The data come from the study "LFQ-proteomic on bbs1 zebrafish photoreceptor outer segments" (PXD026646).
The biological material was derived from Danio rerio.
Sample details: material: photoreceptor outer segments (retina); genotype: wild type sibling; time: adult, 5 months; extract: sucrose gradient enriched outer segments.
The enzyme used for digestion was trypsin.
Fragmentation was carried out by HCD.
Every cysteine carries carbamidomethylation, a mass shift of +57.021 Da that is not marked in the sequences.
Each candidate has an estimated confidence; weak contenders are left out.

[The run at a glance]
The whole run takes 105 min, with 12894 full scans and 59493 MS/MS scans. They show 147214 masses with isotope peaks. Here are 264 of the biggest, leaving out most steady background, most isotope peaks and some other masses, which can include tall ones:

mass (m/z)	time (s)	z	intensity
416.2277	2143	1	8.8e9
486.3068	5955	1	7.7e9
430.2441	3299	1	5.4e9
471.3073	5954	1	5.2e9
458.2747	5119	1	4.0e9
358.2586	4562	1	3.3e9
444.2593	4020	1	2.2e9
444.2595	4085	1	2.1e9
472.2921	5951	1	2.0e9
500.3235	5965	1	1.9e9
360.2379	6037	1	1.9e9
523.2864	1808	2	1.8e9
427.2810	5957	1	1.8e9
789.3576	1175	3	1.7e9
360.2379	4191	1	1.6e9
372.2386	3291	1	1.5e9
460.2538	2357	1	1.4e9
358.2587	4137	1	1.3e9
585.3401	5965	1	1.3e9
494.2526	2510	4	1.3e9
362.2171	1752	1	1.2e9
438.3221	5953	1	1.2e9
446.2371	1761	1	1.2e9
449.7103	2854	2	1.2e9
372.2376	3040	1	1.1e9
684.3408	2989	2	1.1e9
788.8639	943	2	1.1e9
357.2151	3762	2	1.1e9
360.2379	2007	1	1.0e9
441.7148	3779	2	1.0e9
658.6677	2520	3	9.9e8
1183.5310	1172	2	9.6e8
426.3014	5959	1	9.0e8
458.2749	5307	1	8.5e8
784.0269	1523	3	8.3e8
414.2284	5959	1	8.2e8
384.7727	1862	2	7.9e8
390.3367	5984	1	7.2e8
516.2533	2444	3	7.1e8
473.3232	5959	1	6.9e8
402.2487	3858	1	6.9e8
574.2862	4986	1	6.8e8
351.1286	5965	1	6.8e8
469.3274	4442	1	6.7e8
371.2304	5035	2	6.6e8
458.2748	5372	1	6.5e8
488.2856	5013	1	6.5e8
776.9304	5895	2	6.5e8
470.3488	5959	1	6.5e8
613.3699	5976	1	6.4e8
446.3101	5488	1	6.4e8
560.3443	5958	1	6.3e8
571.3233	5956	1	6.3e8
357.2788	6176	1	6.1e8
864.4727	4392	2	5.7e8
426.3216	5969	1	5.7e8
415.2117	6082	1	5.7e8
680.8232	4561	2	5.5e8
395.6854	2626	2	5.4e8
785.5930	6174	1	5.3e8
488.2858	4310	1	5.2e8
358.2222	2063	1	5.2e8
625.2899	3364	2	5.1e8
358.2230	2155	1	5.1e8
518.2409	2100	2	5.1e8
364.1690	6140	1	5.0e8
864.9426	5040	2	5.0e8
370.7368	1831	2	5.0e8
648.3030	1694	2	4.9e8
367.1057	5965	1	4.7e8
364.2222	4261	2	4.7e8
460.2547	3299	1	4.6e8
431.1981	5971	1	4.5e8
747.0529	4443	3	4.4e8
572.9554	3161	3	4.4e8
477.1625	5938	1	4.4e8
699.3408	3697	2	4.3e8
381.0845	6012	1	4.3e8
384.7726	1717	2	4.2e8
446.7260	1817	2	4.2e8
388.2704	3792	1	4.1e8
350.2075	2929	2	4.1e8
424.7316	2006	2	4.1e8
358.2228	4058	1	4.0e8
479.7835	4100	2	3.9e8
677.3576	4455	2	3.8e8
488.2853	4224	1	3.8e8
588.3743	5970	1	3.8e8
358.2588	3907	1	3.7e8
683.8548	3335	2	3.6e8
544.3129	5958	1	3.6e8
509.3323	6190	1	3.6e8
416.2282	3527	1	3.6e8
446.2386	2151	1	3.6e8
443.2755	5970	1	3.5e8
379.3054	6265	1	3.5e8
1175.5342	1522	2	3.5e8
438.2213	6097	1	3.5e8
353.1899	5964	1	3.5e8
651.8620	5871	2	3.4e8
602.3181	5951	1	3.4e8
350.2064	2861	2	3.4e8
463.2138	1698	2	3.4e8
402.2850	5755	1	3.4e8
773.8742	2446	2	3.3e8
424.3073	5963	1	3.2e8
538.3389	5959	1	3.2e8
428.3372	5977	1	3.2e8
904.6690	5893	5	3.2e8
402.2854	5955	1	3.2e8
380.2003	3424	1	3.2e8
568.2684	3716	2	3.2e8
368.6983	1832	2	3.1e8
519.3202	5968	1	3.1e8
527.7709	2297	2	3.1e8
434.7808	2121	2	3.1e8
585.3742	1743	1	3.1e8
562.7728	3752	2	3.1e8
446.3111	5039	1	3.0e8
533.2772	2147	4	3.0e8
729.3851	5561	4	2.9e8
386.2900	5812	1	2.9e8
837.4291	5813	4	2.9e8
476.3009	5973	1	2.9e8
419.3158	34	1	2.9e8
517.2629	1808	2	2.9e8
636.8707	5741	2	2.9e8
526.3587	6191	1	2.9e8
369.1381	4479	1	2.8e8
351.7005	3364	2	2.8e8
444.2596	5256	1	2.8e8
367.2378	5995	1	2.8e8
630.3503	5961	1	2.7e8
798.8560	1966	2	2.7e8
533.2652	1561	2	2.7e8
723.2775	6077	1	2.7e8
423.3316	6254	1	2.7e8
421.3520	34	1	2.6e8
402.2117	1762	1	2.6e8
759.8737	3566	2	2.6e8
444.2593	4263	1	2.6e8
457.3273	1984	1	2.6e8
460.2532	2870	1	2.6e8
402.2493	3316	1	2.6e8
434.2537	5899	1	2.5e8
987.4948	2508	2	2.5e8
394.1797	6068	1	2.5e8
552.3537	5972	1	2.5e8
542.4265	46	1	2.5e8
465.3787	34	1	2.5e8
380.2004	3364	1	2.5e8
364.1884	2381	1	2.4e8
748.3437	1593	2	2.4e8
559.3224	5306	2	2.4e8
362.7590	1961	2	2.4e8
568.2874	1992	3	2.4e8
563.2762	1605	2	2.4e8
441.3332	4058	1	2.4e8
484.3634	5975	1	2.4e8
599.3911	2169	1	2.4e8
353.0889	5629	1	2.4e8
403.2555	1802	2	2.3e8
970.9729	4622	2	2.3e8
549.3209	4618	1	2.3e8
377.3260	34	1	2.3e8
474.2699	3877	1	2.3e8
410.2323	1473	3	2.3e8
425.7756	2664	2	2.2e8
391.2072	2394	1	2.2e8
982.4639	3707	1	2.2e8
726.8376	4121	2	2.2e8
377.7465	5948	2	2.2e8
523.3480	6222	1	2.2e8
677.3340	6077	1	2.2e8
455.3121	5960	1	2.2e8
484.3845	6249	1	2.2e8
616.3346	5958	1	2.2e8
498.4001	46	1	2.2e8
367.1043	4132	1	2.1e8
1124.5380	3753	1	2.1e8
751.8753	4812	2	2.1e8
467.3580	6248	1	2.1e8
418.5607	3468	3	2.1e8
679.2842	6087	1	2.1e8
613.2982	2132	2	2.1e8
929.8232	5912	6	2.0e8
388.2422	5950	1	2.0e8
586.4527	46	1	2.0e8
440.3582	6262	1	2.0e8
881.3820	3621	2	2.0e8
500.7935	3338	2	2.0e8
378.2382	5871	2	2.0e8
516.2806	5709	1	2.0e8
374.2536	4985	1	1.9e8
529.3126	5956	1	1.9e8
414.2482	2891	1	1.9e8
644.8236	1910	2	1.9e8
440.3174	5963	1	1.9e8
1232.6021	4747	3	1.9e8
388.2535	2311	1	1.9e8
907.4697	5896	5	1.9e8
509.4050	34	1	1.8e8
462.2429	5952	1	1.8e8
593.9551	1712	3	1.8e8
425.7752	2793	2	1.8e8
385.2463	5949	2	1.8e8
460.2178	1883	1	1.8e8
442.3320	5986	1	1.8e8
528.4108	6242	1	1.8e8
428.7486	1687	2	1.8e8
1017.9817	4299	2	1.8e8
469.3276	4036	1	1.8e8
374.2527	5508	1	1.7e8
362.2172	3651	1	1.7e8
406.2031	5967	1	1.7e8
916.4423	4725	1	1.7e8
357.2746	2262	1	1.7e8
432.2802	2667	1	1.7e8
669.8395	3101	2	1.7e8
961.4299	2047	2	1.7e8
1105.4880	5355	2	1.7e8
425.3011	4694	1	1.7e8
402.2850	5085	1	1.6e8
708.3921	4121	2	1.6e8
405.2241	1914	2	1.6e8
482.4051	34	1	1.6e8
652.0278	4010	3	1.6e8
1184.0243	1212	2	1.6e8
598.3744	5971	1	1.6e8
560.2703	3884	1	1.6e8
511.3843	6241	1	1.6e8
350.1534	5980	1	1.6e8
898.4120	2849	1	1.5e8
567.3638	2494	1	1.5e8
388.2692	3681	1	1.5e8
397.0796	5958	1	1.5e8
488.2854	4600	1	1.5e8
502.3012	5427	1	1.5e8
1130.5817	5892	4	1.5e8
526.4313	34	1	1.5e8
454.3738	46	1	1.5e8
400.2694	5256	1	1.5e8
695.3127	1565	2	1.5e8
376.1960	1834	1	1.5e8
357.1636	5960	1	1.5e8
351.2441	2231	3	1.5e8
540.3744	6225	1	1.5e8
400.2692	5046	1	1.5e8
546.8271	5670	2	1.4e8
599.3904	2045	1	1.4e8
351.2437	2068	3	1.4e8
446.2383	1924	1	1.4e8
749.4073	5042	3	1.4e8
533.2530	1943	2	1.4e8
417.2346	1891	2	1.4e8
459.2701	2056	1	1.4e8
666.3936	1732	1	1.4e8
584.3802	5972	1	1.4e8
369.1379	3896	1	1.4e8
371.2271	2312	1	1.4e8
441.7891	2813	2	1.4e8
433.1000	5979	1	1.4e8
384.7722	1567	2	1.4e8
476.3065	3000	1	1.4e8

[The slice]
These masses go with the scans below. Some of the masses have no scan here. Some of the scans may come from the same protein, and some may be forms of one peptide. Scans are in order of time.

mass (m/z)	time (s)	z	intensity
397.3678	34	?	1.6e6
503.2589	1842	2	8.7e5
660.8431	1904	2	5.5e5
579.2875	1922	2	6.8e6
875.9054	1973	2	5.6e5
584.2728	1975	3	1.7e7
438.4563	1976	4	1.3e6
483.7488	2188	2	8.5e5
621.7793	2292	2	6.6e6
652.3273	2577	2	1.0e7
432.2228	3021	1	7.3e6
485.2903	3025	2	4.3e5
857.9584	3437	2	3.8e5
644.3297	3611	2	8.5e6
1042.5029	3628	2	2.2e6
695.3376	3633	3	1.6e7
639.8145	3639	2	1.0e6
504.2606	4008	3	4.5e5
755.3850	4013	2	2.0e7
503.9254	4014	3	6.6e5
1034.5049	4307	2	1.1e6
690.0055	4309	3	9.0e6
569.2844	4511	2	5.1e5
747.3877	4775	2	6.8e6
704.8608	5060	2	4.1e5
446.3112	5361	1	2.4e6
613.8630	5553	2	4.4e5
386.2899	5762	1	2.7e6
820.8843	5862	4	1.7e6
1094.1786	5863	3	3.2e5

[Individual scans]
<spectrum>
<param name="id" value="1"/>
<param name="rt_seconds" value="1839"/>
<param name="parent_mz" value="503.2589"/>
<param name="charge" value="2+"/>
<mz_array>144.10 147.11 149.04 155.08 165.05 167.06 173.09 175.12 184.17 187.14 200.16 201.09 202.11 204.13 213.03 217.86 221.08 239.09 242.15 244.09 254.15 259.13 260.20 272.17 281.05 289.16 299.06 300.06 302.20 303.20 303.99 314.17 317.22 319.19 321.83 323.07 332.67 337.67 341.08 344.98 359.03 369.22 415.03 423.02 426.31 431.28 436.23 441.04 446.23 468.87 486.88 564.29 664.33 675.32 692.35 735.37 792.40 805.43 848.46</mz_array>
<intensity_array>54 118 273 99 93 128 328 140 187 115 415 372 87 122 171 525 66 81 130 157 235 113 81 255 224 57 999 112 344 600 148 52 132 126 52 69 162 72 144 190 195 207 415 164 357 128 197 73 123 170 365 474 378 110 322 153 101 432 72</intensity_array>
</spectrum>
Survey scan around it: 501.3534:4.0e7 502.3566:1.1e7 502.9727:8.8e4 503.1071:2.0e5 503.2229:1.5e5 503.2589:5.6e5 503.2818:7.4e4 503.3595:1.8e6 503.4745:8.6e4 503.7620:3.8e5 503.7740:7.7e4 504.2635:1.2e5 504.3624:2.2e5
Shortlist:
  AELQQFNR (very strong)
From: Synembryn (si:dkey-94f20.4, A0A8M9PWP6)
Annotated peaks:
- y1+ +R, 175.12
- y2+ +N, 289.16
- y3+ +F, 436.23
- y4+ +Q, 564.29
- y5+ +Q, 692.35
- y6+ +L, 805.43
- b2+ +AE, 201.09
- b3+ +L, 314.17
- y5-NH3+, 675.32
- a2+, 173.09

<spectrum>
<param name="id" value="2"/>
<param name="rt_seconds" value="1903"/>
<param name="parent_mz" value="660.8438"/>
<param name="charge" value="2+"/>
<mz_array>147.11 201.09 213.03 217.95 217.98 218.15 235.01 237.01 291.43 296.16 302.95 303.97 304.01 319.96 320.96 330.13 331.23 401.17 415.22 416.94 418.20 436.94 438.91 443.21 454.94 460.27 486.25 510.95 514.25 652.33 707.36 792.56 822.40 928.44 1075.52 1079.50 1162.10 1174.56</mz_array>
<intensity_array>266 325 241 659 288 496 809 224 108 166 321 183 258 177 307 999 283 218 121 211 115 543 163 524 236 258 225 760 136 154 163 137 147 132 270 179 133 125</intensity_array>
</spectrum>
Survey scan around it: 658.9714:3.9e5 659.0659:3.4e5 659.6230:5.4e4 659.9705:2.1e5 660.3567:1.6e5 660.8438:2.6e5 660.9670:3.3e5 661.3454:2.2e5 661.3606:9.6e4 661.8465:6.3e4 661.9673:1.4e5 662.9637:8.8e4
Shortlist:
  KLQEDGEQFVK (strong)
From: Sterol carrier protein 2b (scp2b, Q5XJS3)
Annotated peaks:
- y1+ +K, 147.11
- y6+, 707.36
- y7+ +D, 822.40
- y9+ +QE, 1079.50
- b8+, 928.44
- b9+ +F, 1075.52
- b10+ +V, 1174.56
- precursor-NH3++, 652.33

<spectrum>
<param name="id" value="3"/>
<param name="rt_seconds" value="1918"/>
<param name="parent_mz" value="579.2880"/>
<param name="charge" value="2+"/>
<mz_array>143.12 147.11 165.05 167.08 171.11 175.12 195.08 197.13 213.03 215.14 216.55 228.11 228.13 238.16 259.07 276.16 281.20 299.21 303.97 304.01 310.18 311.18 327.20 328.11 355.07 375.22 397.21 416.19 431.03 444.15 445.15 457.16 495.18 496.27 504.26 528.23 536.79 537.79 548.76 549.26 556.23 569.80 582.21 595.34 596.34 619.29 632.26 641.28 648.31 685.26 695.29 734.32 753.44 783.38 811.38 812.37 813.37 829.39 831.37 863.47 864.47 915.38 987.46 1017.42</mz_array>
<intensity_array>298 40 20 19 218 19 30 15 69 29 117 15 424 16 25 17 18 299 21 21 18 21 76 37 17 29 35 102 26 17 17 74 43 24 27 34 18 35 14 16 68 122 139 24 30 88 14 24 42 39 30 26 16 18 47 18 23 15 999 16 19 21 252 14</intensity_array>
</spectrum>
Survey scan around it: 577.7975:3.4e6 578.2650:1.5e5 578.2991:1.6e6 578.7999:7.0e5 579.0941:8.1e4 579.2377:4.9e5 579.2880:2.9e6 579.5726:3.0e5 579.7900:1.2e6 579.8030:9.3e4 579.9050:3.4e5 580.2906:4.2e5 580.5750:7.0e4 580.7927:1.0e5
Shortlist:
  AVGVPDDEVEK (very strong)
From: Fatty acid binding protein 1-A, liver (fabp1a, Q1AMT3)
Annotated peaks:
- y1+ +K, 147.11
- y2+ +E, 276.16
- y3+ +V, 375.22
- y4+ +E, 504.26
- y5+ +D, 619.29
- y6+ +D, 734.32
- y7+ +P, 831.37
- y7++, 416.19
- y9+ +GV, 987.46
- b2+ +AV, 171.11
- b3+ +G, 228.13
- b4+ +V, 327.20
- y7-H2O+, 813.37
- a2+, 143.12
- a4+, 299.21
- internal VP, 197.13
- internal PDD, 328.11
- internal PDDE, 457.16
- internal PDDEV, 556.23

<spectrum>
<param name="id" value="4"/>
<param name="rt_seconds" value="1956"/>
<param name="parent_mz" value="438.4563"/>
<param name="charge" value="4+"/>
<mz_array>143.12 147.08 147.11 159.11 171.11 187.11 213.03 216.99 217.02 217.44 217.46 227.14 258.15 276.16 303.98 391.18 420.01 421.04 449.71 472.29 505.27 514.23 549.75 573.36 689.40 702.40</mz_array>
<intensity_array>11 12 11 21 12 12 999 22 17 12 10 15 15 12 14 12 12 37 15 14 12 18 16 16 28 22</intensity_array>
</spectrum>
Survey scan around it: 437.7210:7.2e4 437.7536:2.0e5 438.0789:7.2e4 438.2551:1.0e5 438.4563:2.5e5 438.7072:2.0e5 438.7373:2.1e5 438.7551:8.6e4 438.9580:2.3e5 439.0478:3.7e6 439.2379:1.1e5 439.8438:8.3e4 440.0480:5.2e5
Shortlist:
  HNTREPYEAYVDEK (strong)
From: ES1 protein, mitochondrial (es1, Q90257)
Annotated peaks:
- y1+ +K, 147.11
- y2+ +E, 276.16
- y3+ +D, 391.18
- b7++, 449.71
- b8++ +E, 514.23
- b9++ +A, 549.75
- y2-H2O+, 258.15

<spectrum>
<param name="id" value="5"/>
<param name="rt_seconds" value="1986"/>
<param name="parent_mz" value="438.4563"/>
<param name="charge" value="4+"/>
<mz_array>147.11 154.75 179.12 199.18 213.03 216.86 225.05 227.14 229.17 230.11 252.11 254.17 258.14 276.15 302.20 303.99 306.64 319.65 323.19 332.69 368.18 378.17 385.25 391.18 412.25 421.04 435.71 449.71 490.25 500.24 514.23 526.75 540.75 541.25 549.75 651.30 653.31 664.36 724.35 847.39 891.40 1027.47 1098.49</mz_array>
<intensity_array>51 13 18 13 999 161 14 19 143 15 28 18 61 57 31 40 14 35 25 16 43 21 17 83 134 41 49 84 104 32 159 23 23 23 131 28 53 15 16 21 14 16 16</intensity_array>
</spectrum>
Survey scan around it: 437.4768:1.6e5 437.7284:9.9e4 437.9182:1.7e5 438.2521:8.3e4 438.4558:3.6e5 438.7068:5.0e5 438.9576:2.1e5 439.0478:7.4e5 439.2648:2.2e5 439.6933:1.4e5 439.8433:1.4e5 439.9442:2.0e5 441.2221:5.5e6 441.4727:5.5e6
Same precursor as scan 4. Shared peaks include scan 4's b7++, b8++, b9++, y1+, y2+ and y3+.
Shortlist:
  HNTREPYEAYVDEK (very strong)
From: ES1 protein, mitochondrial (es1, Q90257)
Annotated peaks:
- y1+ +K, 147.11
- y2+ +E, 276.15
- y3+ +D, 391.18
- y4+ +V, 490.25
- y5+ +Y, 653.31
- y6+ +A, 724.35
- b2+ +HN, 252.11
- b5++ +TRE, 319.65
- b6++ +P, 368.18
- b7++ +Y, 449.71
- b8++ +E, 514.23
- b9+ +A, 1098.49
- b9++, 549.75
- y2-H2O+, 258.14
- b9-H2O++, 540.75
- internal YVD, 378.17

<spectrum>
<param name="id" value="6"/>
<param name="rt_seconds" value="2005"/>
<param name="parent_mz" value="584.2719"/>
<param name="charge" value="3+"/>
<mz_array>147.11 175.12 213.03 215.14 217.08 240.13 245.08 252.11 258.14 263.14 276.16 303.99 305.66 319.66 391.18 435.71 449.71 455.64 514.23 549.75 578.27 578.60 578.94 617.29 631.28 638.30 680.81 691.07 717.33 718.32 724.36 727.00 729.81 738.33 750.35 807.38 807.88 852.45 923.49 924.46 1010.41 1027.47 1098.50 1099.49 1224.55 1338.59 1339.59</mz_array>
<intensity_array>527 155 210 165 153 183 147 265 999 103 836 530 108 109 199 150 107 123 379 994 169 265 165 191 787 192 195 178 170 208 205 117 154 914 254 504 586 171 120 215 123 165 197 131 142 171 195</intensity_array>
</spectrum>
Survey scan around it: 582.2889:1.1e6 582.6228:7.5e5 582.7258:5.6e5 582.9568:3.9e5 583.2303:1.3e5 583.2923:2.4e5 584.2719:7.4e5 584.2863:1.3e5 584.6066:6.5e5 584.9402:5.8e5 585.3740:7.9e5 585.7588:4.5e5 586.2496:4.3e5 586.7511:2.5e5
The same neutral mass as scan 4, at another charge. Recurring here: scan 4's b7++, b8++, b9++, y1+, y2+ and y3+.
Shortlist:
  HNTREPYEAYVDEK (very strong)
From: ES1 protein, mitochondrial (es1, Q90257)
Annotated peaks:
- y1+ +K, 147.11
- y2+ +E, 276.16
- y3+ +D, 391.18
- y6+ +AYV, 724.36
- y12++, 750.35
- y13++ +N, 807.38
- b2+ +HN, 252.11
- b5+ +TRE, 638.30
- b5++, 319.66
- b7++ +PY, 449.71
- b8+ +E, 1027.47
- b8++, 514.23
- b9+ +A, 1098.50
- b9++, 549.75
- b10++ +Y, 631.28
- b11++ +V, 680.81
- b12++ +D, 738.33
- y2-H2O+, 258.14
- y10-H2O+, 1224.55
- b6-NH3+, 718.32
- b12-NH3++, 729.81
- precursor-H2O+++, 578.27
- precursor-NH3+++, 578.60
- internal DE-CO, 217.08
- internal DE, 245.08
- internal YV, 263.14
- y13++ isotope, 807.88

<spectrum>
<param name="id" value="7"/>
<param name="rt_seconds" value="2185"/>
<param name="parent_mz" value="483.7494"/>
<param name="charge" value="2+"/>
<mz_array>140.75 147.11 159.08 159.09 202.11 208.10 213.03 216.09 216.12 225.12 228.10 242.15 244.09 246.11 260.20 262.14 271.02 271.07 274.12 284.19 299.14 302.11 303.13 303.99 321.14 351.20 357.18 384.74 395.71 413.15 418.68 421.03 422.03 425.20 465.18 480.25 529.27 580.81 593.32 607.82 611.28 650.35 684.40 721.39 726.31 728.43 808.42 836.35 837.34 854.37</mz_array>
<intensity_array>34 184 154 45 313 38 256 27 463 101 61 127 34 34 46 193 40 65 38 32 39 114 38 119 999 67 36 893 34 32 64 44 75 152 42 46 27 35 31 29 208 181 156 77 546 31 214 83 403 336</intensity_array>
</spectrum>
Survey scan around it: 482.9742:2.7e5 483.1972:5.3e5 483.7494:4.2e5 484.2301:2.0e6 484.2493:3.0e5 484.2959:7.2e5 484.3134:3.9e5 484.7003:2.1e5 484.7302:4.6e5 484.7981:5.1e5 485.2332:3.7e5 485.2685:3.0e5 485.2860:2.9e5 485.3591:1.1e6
Shortlist:
  SASAGLEGFK (very strong)
From: Sterol carrier protein 2b (scp2b, Q5XJS3)
Annotated peaks:
- y1+ +K, 147.11
- y3+ +GF, 351.20
- y4+ +E, 480.25
- y5+ +L, 593.32
- y6+ +G, 650.35
- y7+ +A, 721.39
- y8+ +S, 808.42
- b2+ +SA, 159.08
- b3+ +S, 246.11
- y8-H2O++, 395.71
- b3-H2O+, 228.10
- b4-H2O+, 299.14

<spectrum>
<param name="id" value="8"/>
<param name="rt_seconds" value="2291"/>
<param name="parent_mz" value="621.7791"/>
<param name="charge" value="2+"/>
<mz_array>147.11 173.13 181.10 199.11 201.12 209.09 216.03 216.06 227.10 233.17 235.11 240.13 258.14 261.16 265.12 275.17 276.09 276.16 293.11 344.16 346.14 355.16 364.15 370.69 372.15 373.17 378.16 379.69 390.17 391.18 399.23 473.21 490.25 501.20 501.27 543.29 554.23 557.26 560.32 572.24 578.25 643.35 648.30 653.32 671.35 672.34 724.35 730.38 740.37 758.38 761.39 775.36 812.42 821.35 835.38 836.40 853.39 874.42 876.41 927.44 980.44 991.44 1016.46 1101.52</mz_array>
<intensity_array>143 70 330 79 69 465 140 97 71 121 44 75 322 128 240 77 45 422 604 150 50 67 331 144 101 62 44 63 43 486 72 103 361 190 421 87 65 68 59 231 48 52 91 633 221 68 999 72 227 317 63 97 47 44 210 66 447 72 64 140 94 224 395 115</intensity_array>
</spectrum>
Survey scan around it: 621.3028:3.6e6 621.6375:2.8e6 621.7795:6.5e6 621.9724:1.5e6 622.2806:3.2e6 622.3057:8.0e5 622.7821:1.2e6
Relative to scan 6, the neutral mass is about 508.25 Da lighter. Recurring here: scan 6's y1+, y2+, y3+ and y6+.
Shortlist:
  EPYEAYVDEK (very strong)
From: ES1 protein, mitochondrial (es1, Q90257)
Annotated peaks:
- y1+ +K, 147.11
- y2+ +E, 276.16
- y3+ +D, 391.18
- y4+ +V, 490.25
- y5+ +Y, 653.32
- y6+ +A, 724.35
- y7+ +E, 853.39
- y8+ +Y, 1016.46
- y9++ +P, 557.26
- b2+ +EP, 227.10
- b3+ +Y, 390.17
- y2-H2O+, 258.14
- y3-H2O+, 373.17
- y7-H2O+, 835.38
- b2-H2O+, 209.09
- b3-H2O+, 372.15
- b4-H2O+, 501.20
- b5-H2O+, 572.24
- a2+, 199.11
- internal AY, 235.11
- internal YE-CO, 265.12
- internal YE, 293.11
- internal YEA-H2O, 346.14
- internal YEA, 364.15
- internal YVD, 378.16
Looks chimeric with: RLESGQSIDDLM(+15.99)PEQK (3+, m/z 621.30): y2+ 275.17, b3+ 399.23, y4+ 501.27, b5+ 543.29, y5+ 648.30, b6+ 671.35, b7+ 758.38, y6+ 761.39, y7+ 876.41, y8+ 991.44, b10+ 1101.52

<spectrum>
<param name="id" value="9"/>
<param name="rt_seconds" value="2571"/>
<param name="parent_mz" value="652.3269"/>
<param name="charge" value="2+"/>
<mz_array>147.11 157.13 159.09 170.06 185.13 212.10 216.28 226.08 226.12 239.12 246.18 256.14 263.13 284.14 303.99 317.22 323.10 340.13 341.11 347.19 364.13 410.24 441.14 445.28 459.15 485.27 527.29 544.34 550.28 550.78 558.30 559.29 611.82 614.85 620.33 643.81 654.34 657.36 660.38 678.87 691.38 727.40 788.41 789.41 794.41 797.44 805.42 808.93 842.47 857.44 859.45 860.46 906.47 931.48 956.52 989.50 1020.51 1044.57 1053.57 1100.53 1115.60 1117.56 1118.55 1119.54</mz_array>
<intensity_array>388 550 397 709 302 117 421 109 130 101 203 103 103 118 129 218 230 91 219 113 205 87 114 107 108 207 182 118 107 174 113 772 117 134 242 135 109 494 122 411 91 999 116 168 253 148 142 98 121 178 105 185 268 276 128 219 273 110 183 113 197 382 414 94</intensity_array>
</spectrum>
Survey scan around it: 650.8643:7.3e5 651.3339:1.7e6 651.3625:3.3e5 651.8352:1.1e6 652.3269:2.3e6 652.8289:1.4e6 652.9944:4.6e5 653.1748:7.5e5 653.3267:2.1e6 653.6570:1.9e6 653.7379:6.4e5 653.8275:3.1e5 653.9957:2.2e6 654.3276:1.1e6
Shortlist:
  WPNTNM(+15.99)VQAVK (very strong)
From: ES1 protein, mitochondrial (es1, Q90257)
Annotated peaks:
- y1+ +K, 147.11
- y2+ +V, 246.18
- y3+ +A, 317.22
- y4+ +Q, 445.28
- y5+ +V, 544.34
- y6+ +M(+15.99), 691.38
- y7+ +N, 805.42
- y8+ +T, 906.47
- y9+ +N, 1020.51
- y10+ +P, 1117.56
- y10++, 559.29
- b2+ +WP, 284.14
- y9-CH4SO+, 956.52
- y10-CH4SO+, 1053.57
- y10-NH3+, 1100.53
- y10-CH4SO++, 527.29
- y10-H2O++, 550.28
- y10-NH3++, 550.78
- a2+, 256.14
- precursor-CH4SO++, 620.33
- precursor-NH3++, 643.81
- W immonium, 159.09

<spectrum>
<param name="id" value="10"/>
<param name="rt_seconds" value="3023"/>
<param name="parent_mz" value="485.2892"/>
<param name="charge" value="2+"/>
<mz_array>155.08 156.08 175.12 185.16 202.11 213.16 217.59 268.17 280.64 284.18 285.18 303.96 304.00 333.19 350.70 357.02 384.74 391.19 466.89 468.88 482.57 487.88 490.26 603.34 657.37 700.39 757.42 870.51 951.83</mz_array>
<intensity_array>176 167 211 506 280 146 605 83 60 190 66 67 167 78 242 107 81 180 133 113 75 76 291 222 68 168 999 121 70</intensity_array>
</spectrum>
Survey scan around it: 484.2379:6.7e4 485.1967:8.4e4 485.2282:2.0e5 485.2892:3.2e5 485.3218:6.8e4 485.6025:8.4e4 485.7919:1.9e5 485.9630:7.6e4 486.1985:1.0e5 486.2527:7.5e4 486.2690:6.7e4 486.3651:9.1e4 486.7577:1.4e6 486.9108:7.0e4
Shortlist:
  VLGPLVTDR (very strong)
From: Synembryn (si:dkey-94f20.4, A0A8M9PWP6)
Annotated peaks:
- y1+ +R, 175.12
- y3+ +TD, 391.19
- y4+ +V, 490.26
- y5+ +L, 603.34
- y6+ +P, 700.39
- y6++, 350.70
- y7+ +G, 757.42
- y8+ +L, 870.51
- b2+ +VL, 213.16
- a2+, 185.16
- internal GP, 155.08
- internal LGP, 268.17

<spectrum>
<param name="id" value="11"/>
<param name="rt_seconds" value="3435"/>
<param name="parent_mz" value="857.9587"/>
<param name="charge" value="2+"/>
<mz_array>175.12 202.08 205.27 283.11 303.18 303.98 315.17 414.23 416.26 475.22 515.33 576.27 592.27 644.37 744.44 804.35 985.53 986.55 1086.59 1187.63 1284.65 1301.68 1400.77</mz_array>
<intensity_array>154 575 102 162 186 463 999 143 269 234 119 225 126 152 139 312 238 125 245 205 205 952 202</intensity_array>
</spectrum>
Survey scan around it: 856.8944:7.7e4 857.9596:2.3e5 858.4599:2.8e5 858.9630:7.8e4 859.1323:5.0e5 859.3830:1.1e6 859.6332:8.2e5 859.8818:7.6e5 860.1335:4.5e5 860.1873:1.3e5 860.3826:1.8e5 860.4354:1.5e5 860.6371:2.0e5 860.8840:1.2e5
Shortlist:
  SNLVNTTNQVEVLQR (very strong)
From: RNA helicase (ddx19b, Q7ZU28)
Annotated peaks:
- y1+ +R, 175.12
- y2+ +Q, 303.18
- y3+ +L, 416.26
- y4+ +V, 515.33
- y5+ +E, 644.37
- y8+ +NQV, 985.53
- y9+ +T, 1086.59
- y10+ +T, 1187.63
- y11+ +N, 1301.68
- b2+ +SN, 202.08
- b3+ +L, 315.17
- b4+ +V, 414.23
- y11-NH3+, 1284.65

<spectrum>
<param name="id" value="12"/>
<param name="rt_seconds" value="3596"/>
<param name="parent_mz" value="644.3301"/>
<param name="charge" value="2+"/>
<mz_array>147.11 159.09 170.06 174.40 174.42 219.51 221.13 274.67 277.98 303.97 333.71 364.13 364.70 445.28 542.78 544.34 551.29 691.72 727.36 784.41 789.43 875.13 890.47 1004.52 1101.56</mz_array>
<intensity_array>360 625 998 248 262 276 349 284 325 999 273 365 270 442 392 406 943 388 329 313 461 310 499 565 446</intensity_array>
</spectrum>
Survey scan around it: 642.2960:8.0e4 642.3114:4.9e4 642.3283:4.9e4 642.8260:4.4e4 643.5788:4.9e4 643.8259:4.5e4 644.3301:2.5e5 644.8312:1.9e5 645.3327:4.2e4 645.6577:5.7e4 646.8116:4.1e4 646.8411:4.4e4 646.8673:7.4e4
Against scan 9, the neutral mass is about 15.99 Da lighter. Shared peaks include that scan's y1+, y4+ and y5+. Shifted by that mass, divided by the ion's charge: that scan's y7+ to 789.43, y8+ to 890.47, y9+ to 1004.52, y10+ to 1101.56, y10++ to 551.29.
Shortlist:
  WPNTNMVQAVK (very strong)
From: ES1 protein, mitochondrial (es1, Q90257)
Annotated peaks:
- y1+ +K, 147.11
- y4+ +QAV, 445.28
- y5+ +V, 544.34
- y7+ +NM, 789.43
- y8+ +T, 890.47
- y9+ +N, 1004.52
- y10+ +P, 1101.56
- y10++, 551.29
- y10-NH3++, 542.78
- W immonium, 159.09

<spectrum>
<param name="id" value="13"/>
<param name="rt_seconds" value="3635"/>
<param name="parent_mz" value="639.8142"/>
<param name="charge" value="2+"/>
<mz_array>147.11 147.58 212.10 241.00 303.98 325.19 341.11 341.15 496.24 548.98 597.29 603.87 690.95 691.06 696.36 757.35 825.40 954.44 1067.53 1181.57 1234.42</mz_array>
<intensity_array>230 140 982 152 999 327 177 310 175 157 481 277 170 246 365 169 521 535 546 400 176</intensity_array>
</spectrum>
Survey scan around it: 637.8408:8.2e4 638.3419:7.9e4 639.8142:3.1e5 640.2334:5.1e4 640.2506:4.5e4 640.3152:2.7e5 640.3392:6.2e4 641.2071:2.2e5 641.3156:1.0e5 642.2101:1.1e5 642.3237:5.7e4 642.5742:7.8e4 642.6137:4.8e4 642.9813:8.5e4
Shortlist:
  PNLEEVTSFDK (very strong)
From: Thymosin beta (tmsb4x, Q45QT2)
Annotated peaks:
- y1+ +K, 147.11
- y4+ +SFD, 496.24
- y5+ +T, 597.29
- y6+ +V, 696.36
- y7+ +E, 825.40
- y8+ +E, 954.44
- y9+ +L, 1067.53
- y10+ +N, 1181.57
- b2+ +PN, 212.10
- b3+ +L, 325.19

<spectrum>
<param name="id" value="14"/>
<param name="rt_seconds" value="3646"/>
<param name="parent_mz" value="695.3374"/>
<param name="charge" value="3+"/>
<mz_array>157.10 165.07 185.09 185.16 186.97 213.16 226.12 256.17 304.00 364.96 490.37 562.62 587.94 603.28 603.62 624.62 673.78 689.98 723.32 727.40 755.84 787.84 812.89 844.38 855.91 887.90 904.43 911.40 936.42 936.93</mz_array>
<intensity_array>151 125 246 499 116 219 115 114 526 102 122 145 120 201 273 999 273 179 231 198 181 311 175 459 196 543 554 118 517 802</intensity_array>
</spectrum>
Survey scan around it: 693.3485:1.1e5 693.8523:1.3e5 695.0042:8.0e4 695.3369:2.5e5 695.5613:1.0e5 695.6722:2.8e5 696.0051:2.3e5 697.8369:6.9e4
Shortlist:
  VLPSLEVTM(+15.99)GYERDESSR (strong)
From: ES1 protein, mitochondrial (es1, Q90257)
Annotated peaks:
- y11++, 673.78
- y12++ +V, 723.32
- y13++ +E, 787.84
- y14++ +L, 844.38
- y15++ +S, 887.90
- y16++ +P, 936.42
- y16+++, 624.62
- b2+ +VL, 213.16
- y13-CH4SO++, 755.84
- y16-CH4SO++, 904.43
- a2+, 185.16
- y16++ isotope, 936.93

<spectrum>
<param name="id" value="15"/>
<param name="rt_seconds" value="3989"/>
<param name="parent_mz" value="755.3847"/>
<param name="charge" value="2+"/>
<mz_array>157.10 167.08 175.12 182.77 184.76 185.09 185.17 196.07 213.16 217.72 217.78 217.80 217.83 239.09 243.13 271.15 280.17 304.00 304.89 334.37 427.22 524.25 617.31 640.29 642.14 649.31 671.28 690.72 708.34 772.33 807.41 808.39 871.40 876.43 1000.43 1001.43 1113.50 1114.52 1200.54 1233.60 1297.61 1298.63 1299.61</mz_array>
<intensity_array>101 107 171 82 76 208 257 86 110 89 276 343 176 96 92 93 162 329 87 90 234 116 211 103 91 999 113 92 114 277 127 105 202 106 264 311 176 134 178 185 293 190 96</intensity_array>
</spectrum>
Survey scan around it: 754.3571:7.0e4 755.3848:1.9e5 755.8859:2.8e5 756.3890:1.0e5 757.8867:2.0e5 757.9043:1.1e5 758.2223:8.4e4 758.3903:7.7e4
Shortlist:
  VLPSLEVTM(+15.99)GYER (very strong)
From: ES1 protein, mitochondrial (es1, Q90257)
Annotated peaks:
- y1+ +R, 175.12
- y4+ +GYE, 524.25
- y5+ +M(+15.99), 671.28
- y6+ +T, 772.33
- y7+ +V, 871.40
- y8+ +E, 1000.43
- y10+ +SL, 1200.54
- y11+ +P, 1297.61
- y11++, 649.31
- b2+ +VL, 213.16
- y11-CH4SO++, 617.31
- y11-H2O++, 640.29
- a2+, 185.17
- internal PS-CO, 157.10
- internal PS-H2O, 167.08
- internal PS, 185.09
- internal LE, 243.13
- internal PSLE, 427.22
- y8+ isotope, 1001.43

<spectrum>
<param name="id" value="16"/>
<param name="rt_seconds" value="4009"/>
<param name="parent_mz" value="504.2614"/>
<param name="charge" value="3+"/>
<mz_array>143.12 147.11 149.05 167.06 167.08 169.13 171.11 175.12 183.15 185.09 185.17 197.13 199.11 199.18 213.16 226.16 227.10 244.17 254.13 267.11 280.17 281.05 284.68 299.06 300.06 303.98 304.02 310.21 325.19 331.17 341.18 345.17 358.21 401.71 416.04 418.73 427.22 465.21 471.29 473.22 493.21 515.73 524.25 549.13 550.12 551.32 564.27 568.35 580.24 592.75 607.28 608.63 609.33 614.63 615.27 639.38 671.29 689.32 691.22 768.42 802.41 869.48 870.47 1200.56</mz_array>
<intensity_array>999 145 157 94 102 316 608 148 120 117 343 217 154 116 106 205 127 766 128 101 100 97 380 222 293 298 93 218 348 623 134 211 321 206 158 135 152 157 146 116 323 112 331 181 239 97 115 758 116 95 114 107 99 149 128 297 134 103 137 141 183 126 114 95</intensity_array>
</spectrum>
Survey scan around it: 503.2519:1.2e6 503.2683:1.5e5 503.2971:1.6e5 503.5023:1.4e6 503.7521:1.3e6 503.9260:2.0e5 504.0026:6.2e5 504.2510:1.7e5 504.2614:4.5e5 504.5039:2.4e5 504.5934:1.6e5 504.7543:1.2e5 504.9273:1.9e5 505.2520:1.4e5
Shortlist:
  VLPSLEVTM(+15.99)GYER as its M+1 isotope (weak)
From: ES1 protein, mitochondrial (es1, Q90257), if the peptide is right
Annotated peaks:
- y1+ +R, 175.12
- y4+ +GYE, 524.25
- y5+ +M(+15.99), 671.29
- y10+, 1200.56
- b2+ +VL, 213.16
- b3+ +P, 310.21
- b6+ +SLE, 639.38
- y5-CH4SO+, 607.28
- a2+, 185.17

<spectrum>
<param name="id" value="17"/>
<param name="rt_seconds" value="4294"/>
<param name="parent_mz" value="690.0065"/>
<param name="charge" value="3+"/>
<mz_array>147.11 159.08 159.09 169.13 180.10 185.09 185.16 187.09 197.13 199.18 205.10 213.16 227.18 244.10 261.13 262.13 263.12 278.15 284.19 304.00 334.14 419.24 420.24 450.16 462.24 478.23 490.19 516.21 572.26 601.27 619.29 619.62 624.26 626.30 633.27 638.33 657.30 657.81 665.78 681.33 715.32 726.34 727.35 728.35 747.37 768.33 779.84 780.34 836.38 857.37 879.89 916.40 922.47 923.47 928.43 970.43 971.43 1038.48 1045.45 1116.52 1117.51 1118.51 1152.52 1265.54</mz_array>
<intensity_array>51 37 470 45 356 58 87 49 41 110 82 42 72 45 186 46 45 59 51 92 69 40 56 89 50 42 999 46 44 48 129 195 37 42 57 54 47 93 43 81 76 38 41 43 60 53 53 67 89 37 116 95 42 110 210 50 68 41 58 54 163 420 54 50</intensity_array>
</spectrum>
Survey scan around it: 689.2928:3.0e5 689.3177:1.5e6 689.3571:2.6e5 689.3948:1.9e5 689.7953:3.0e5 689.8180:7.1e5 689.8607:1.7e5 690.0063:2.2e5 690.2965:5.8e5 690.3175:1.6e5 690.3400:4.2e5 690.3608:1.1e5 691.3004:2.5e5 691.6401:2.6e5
Relative to scan 14, this peptide measures about 15.99 Da lighter. Shared peaks include that scan's b2+. Moved by the same mass, divided by the ion's charge: scan 14's y11++ to 665.78, y12++ to 715.32, y13++ to 779.84, y14++ to 836.38, y15++ to 879.89.
Shortlist:
  VLPSLEVTMGYERDESSR (strong)
From: ES1 protein, mitochondrial (es1, Q90257)
Annotated peaks:
- y4+, 478.23
- y11++, 665.78
- y12++ +V, 715.32
- y13++ +E, 779.84
- y14++ +L, 836.38
- y15++ +S, 879.89
- y16++ +P, 928.43
- y16+++, 619.29
- b2+ +VL, 213.16
- a2+, 185.16
- y13++ isotope, 780.34

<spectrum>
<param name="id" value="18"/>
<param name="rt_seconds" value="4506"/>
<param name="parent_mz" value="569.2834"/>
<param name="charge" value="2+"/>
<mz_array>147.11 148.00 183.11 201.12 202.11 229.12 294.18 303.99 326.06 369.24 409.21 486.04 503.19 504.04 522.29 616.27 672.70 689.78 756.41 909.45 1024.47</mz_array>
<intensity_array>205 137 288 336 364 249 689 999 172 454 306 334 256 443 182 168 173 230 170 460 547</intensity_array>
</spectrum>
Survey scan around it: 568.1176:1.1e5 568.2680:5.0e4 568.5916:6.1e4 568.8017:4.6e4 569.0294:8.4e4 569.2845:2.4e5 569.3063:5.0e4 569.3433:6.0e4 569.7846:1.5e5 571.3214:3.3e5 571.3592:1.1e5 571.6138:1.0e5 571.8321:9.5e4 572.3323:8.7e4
Shortlist:
  IDCNLLDFK (very strong)
From: V-type proton ATPase subunit C 1-A (atp6v1c1a, Q7T385)
Annotated peaks:
- y1+ +K, 147.11
- y2+ +F, 294.18
- y3+ +D, 409.21
- y4+ +L, 522.29
- y7+ +CNL, 909.45
- y8+ +D, 1024.47
- b2+ +ID, 229.12
- b4+ +CN, 503.19
- b5+ +L, 616.27
- a2+, 201.12

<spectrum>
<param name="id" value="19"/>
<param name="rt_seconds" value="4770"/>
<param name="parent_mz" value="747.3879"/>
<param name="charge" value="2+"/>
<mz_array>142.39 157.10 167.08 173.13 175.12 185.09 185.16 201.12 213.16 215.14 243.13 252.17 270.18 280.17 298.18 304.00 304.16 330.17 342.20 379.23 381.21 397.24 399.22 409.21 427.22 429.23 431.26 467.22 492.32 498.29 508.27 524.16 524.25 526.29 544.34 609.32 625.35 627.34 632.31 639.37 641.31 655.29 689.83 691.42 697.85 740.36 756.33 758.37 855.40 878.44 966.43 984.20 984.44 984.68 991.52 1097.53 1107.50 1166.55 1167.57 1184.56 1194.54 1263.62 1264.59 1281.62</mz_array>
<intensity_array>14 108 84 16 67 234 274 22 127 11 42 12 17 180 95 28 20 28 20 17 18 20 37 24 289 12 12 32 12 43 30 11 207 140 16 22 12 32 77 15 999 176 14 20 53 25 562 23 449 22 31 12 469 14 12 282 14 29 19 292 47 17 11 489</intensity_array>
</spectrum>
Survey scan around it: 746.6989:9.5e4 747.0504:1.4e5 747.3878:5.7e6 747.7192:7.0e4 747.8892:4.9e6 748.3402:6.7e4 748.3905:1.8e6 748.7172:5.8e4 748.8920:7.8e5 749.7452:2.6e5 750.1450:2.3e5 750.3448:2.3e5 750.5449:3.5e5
Against scan 15, this peptide measures about 15.99 Da lighter. The peaks in common include that scan's b2+, y1+ and y4+. Shifted by that mass: that scan's y5+ to 655.29, y6+ to 756.33, y7+ to 855.40, y8+ to 984.44, y10+ to 1184.56.
Shortlist:
  VLPSLEVTMGYER (very strong)
From: ES1 protein, mitochondrial (es1, Q90257)
Annotated peaks:
- y1+ +R, 175.12
- y2+ +E, 304.16
- y3+ +Y, 467.22
- y4+ +G, 524.25
- y5+ +M, 655.29
- y6+ +T, 756.33
- y7+ +V, 855.40
- y8+ +E, 984.44
- y9+ +L, 1097.53
- y10+ +S, 1184.56
- y11+ +P, 1281.62
- y11++, 641.31
- y12++ +L, 697.85
- b2+ +VL, 213.16
- b4+ +PS, 397.24
- b6+ +LE, 639.37
- y8-H2O+, 966.43
- y10-H2O+, 1166.55
- y11-NH3+, 1264.59
- y11-H2O++, 632.31
- b4-H2O+, 379.23
- b5-H2O+, 492.32
- a2+, 185.16
- internal PS-CO, 157.10
- internal PS-H2O, 167.08
- internal SL-CO, 173.13
- internal PS, 185.09
- internal SL, 201.12
- internal LE-CO, 215.14
- internal LE, 243.13
- internal LPS-H2O, 280.17
- internal LPS, 298.18
- internal SLE, 330.17
- internal LEV, 342.20
- internal PSLE, 427.22
- internal SLEV, 429.23
- internal PSLEV, 526.29
- internal PSLEVT, 627.34

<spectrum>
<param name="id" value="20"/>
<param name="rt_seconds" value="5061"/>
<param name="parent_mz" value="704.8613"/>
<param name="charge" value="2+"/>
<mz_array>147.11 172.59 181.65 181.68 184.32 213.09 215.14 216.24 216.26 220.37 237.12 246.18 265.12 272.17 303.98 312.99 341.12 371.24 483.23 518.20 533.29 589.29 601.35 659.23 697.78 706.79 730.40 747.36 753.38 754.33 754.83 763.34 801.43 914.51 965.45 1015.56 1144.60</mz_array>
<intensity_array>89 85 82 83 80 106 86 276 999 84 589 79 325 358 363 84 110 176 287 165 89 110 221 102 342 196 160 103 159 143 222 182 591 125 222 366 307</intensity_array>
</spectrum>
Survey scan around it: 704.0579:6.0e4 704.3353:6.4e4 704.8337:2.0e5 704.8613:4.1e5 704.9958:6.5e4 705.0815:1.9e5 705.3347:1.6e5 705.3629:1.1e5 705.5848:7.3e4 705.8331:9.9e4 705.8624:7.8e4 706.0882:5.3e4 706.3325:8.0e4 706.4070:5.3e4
Shortlist:
  TYETLAEMVVPR (very strong)
From: V-type proton ATPase subunit C 1-A (atp6v1c1a, Q7T385)
Annotated peaks:
- y2+ +PR, 272.17
- y3+ +V, 371.24
- y5+ +MV, 601.35
- y6+ +E, 730.40
- y7+ +A, 801.43
- y8+ +L, 914.51
- y9+ +T, 1015.56
- y10+ +E, 1144.60
- b2+ +TY, 265.12
- a2+, 237.12

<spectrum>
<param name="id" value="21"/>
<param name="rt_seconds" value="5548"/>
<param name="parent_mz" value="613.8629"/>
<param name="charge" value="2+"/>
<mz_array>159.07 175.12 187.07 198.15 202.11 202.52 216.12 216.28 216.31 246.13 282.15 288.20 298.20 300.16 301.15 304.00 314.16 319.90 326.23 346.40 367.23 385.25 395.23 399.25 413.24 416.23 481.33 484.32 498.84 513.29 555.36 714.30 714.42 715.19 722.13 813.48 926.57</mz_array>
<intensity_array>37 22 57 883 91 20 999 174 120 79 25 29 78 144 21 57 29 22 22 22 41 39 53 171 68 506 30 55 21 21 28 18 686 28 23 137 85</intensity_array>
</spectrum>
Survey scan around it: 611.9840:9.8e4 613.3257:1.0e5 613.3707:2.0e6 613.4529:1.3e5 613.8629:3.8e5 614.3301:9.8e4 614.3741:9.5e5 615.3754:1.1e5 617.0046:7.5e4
Shortlist:
  EGLLVPLSELR as its M+1 isotope (very strong)
From: Synembryn (si:dkey-94f20.4, A0A8M9PWP6)
Annotated peaks:
- y1+ +R, 175.12
- y2+ +L, 288.20
- y6+, 714.42
- y7+ +V, 813.48
- y8+ +L, 926.57
- b2+ +EG, 187.07
- b3+ +L, 300.16
- b4+ +L, 413.24
- b3-H2O+, 282.15
- b4-H2O+, 395.23
- a4+, 385.25

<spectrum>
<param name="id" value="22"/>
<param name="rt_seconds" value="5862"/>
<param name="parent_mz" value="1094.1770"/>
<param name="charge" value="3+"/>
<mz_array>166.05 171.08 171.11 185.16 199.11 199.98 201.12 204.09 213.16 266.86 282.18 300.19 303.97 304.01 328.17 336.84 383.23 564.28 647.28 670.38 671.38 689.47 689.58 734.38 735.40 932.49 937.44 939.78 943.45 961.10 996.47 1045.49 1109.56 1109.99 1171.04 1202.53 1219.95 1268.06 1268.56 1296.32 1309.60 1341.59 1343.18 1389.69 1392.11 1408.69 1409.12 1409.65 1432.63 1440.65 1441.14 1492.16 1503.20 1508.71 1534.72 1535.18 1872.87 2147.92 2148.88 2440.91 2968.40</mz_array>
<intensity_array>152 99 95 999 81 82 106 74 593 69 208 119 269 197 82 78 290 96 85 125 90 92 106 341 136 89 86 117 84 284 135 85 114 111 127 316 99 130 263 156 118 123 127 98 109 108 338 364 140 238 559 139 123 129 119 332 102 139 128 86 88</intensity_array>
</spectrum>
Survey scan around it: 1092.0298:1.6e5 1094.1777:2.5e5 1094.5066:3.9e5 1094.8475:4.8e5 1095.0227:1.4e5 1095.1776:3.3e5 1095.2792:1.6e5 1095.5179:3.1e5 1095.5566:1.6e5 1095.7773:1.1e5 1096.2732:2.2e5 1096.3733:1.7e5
Shortlist:
  VISTPTFMWETDYHYHYIFDGIGNM(+15.99)VK (strong)
From: ES1 protein, mitochondrial (es1, Q90257)
Annotated peaks:
- y5+, 564.28
- y7+ +GI, 734.38
- y9+ +FD, 996.47
- y10+ +I, 1109.56
- y15+, 1872.87
- y19++, 1202.53
- y20++ +M, 1268.06
- y21++ +F, 1341.59
- y22++ +T, 1392.11
- y23++ +P, 1440.65
- b2+ +VI, 213.16
- b3+ +S, 300.19
- y7-CH4SO+, 670.38
- y9-CH4SO+, 932.49
- b3-H2O+, 282.18
- b4-H2O+, 383.23
- a2+, 185.16
- y20++ isotope, 1268.56

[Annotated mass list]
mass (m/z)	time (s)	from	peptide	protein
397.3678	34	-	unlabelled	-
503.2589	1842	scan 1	AELQQFNR	si:dkey-94f20.4
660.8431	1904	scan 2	KLQEDGEQFVK	scp2b
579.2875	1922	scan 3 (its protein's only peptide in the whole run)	AVGVPDDEVEK	fabp1a (rests on one peptide)
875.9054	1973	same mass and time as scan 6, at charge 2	HNTREPYEAYVDEK	es1
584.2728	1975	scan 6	HNTREPYEAYVDEK	es1
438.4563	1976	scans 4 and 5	HNTREPYEAYVDEK	es1
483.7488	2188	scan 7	SASAGLEGFK	scp2b
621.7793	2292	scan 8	EPYEAYVDEK	es1
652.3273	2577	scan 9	WPNTNM(+15.99)VQAVK	es1
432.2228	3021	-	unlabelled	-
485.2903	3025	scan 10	VLGPLVTDR	si:dkey-94f20.4
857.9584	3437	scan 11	SNLVNTTNQVEVLQR	ddx19b
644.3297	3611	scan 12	WPNTNMVQAVK	es1
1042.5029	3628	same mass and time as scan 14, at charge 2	VLPSLEVTM(+15.99)GYERDESSR	es1
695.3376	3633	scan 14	VLPSLEVTM(+15.99)GYERDESSR	es1
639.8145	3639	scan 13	PNLEEVTSFDK	tmsb4x
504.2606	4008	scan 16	VLPSLEVTM(+15.99)GYER as its M+1 isotope (uncertain)	es1, if the peptide is right
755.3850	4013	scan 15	VLPSLEVTM(+15.99)GYER	es1
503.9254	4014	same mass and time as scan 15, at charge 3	VLPSLEVTM(+15.99)GYER	es1
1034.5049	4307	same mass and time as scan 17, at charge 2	VLPSLEVTMGYERDESSR	es1
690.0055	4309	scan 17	VLPSLEVTMGYERDESSR	es1
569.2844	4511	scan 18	IDCNLLDFK	atp6v1c1a
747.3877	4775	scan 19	VLPSLEVTMGYER	es1
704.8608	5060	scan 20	TYETLAEMVVPR	atp6v1c1a
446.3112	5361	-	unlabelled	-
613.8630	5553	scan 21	EGLLVPLSELR as its M+1 isotope	si:dkey-94f20.4
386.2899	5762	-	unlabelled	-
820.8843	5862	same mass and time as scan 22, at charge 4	VISTPTFMWETDYHYHYIFDGIGNM(+15.99)VK	es1
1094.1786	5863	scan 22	VISTPTFMWETDYHYHYIFDGIGNM(+15.99)VK	es1

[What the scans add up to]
- Scans 1, 10 and 21: 3 peptides of Synembryn (si:dkey-94f20.4, A0A8M9PWP6). These scans cover residues 31-38, 125-133 and 660-670 of its 690 residues.
- Scans 2 and 7: 2 peptides of Sterol carrier protein 2b (scp2b, Q5XJS3). These scans cover residues 18-27 and 38-48 of its 142 residues.
- Scans 4, 5, 6, 8, 9, 12, 14, 15, 17, 19 and 22: 6 peptides of ES1 protein, mitochondrial (es1, Q90257). These scans cover residues 183-200, 204-214, 220-233 and 236-262 of its 270 residues. Scan 16 may belong here too.
- Scans 18 and 20: 2 peptides of V-type proton ATPase subunit C 1-A (atp6v1c1a, Q7T385). These scans cover residues 200-211 and 375-383 of its 383 residues.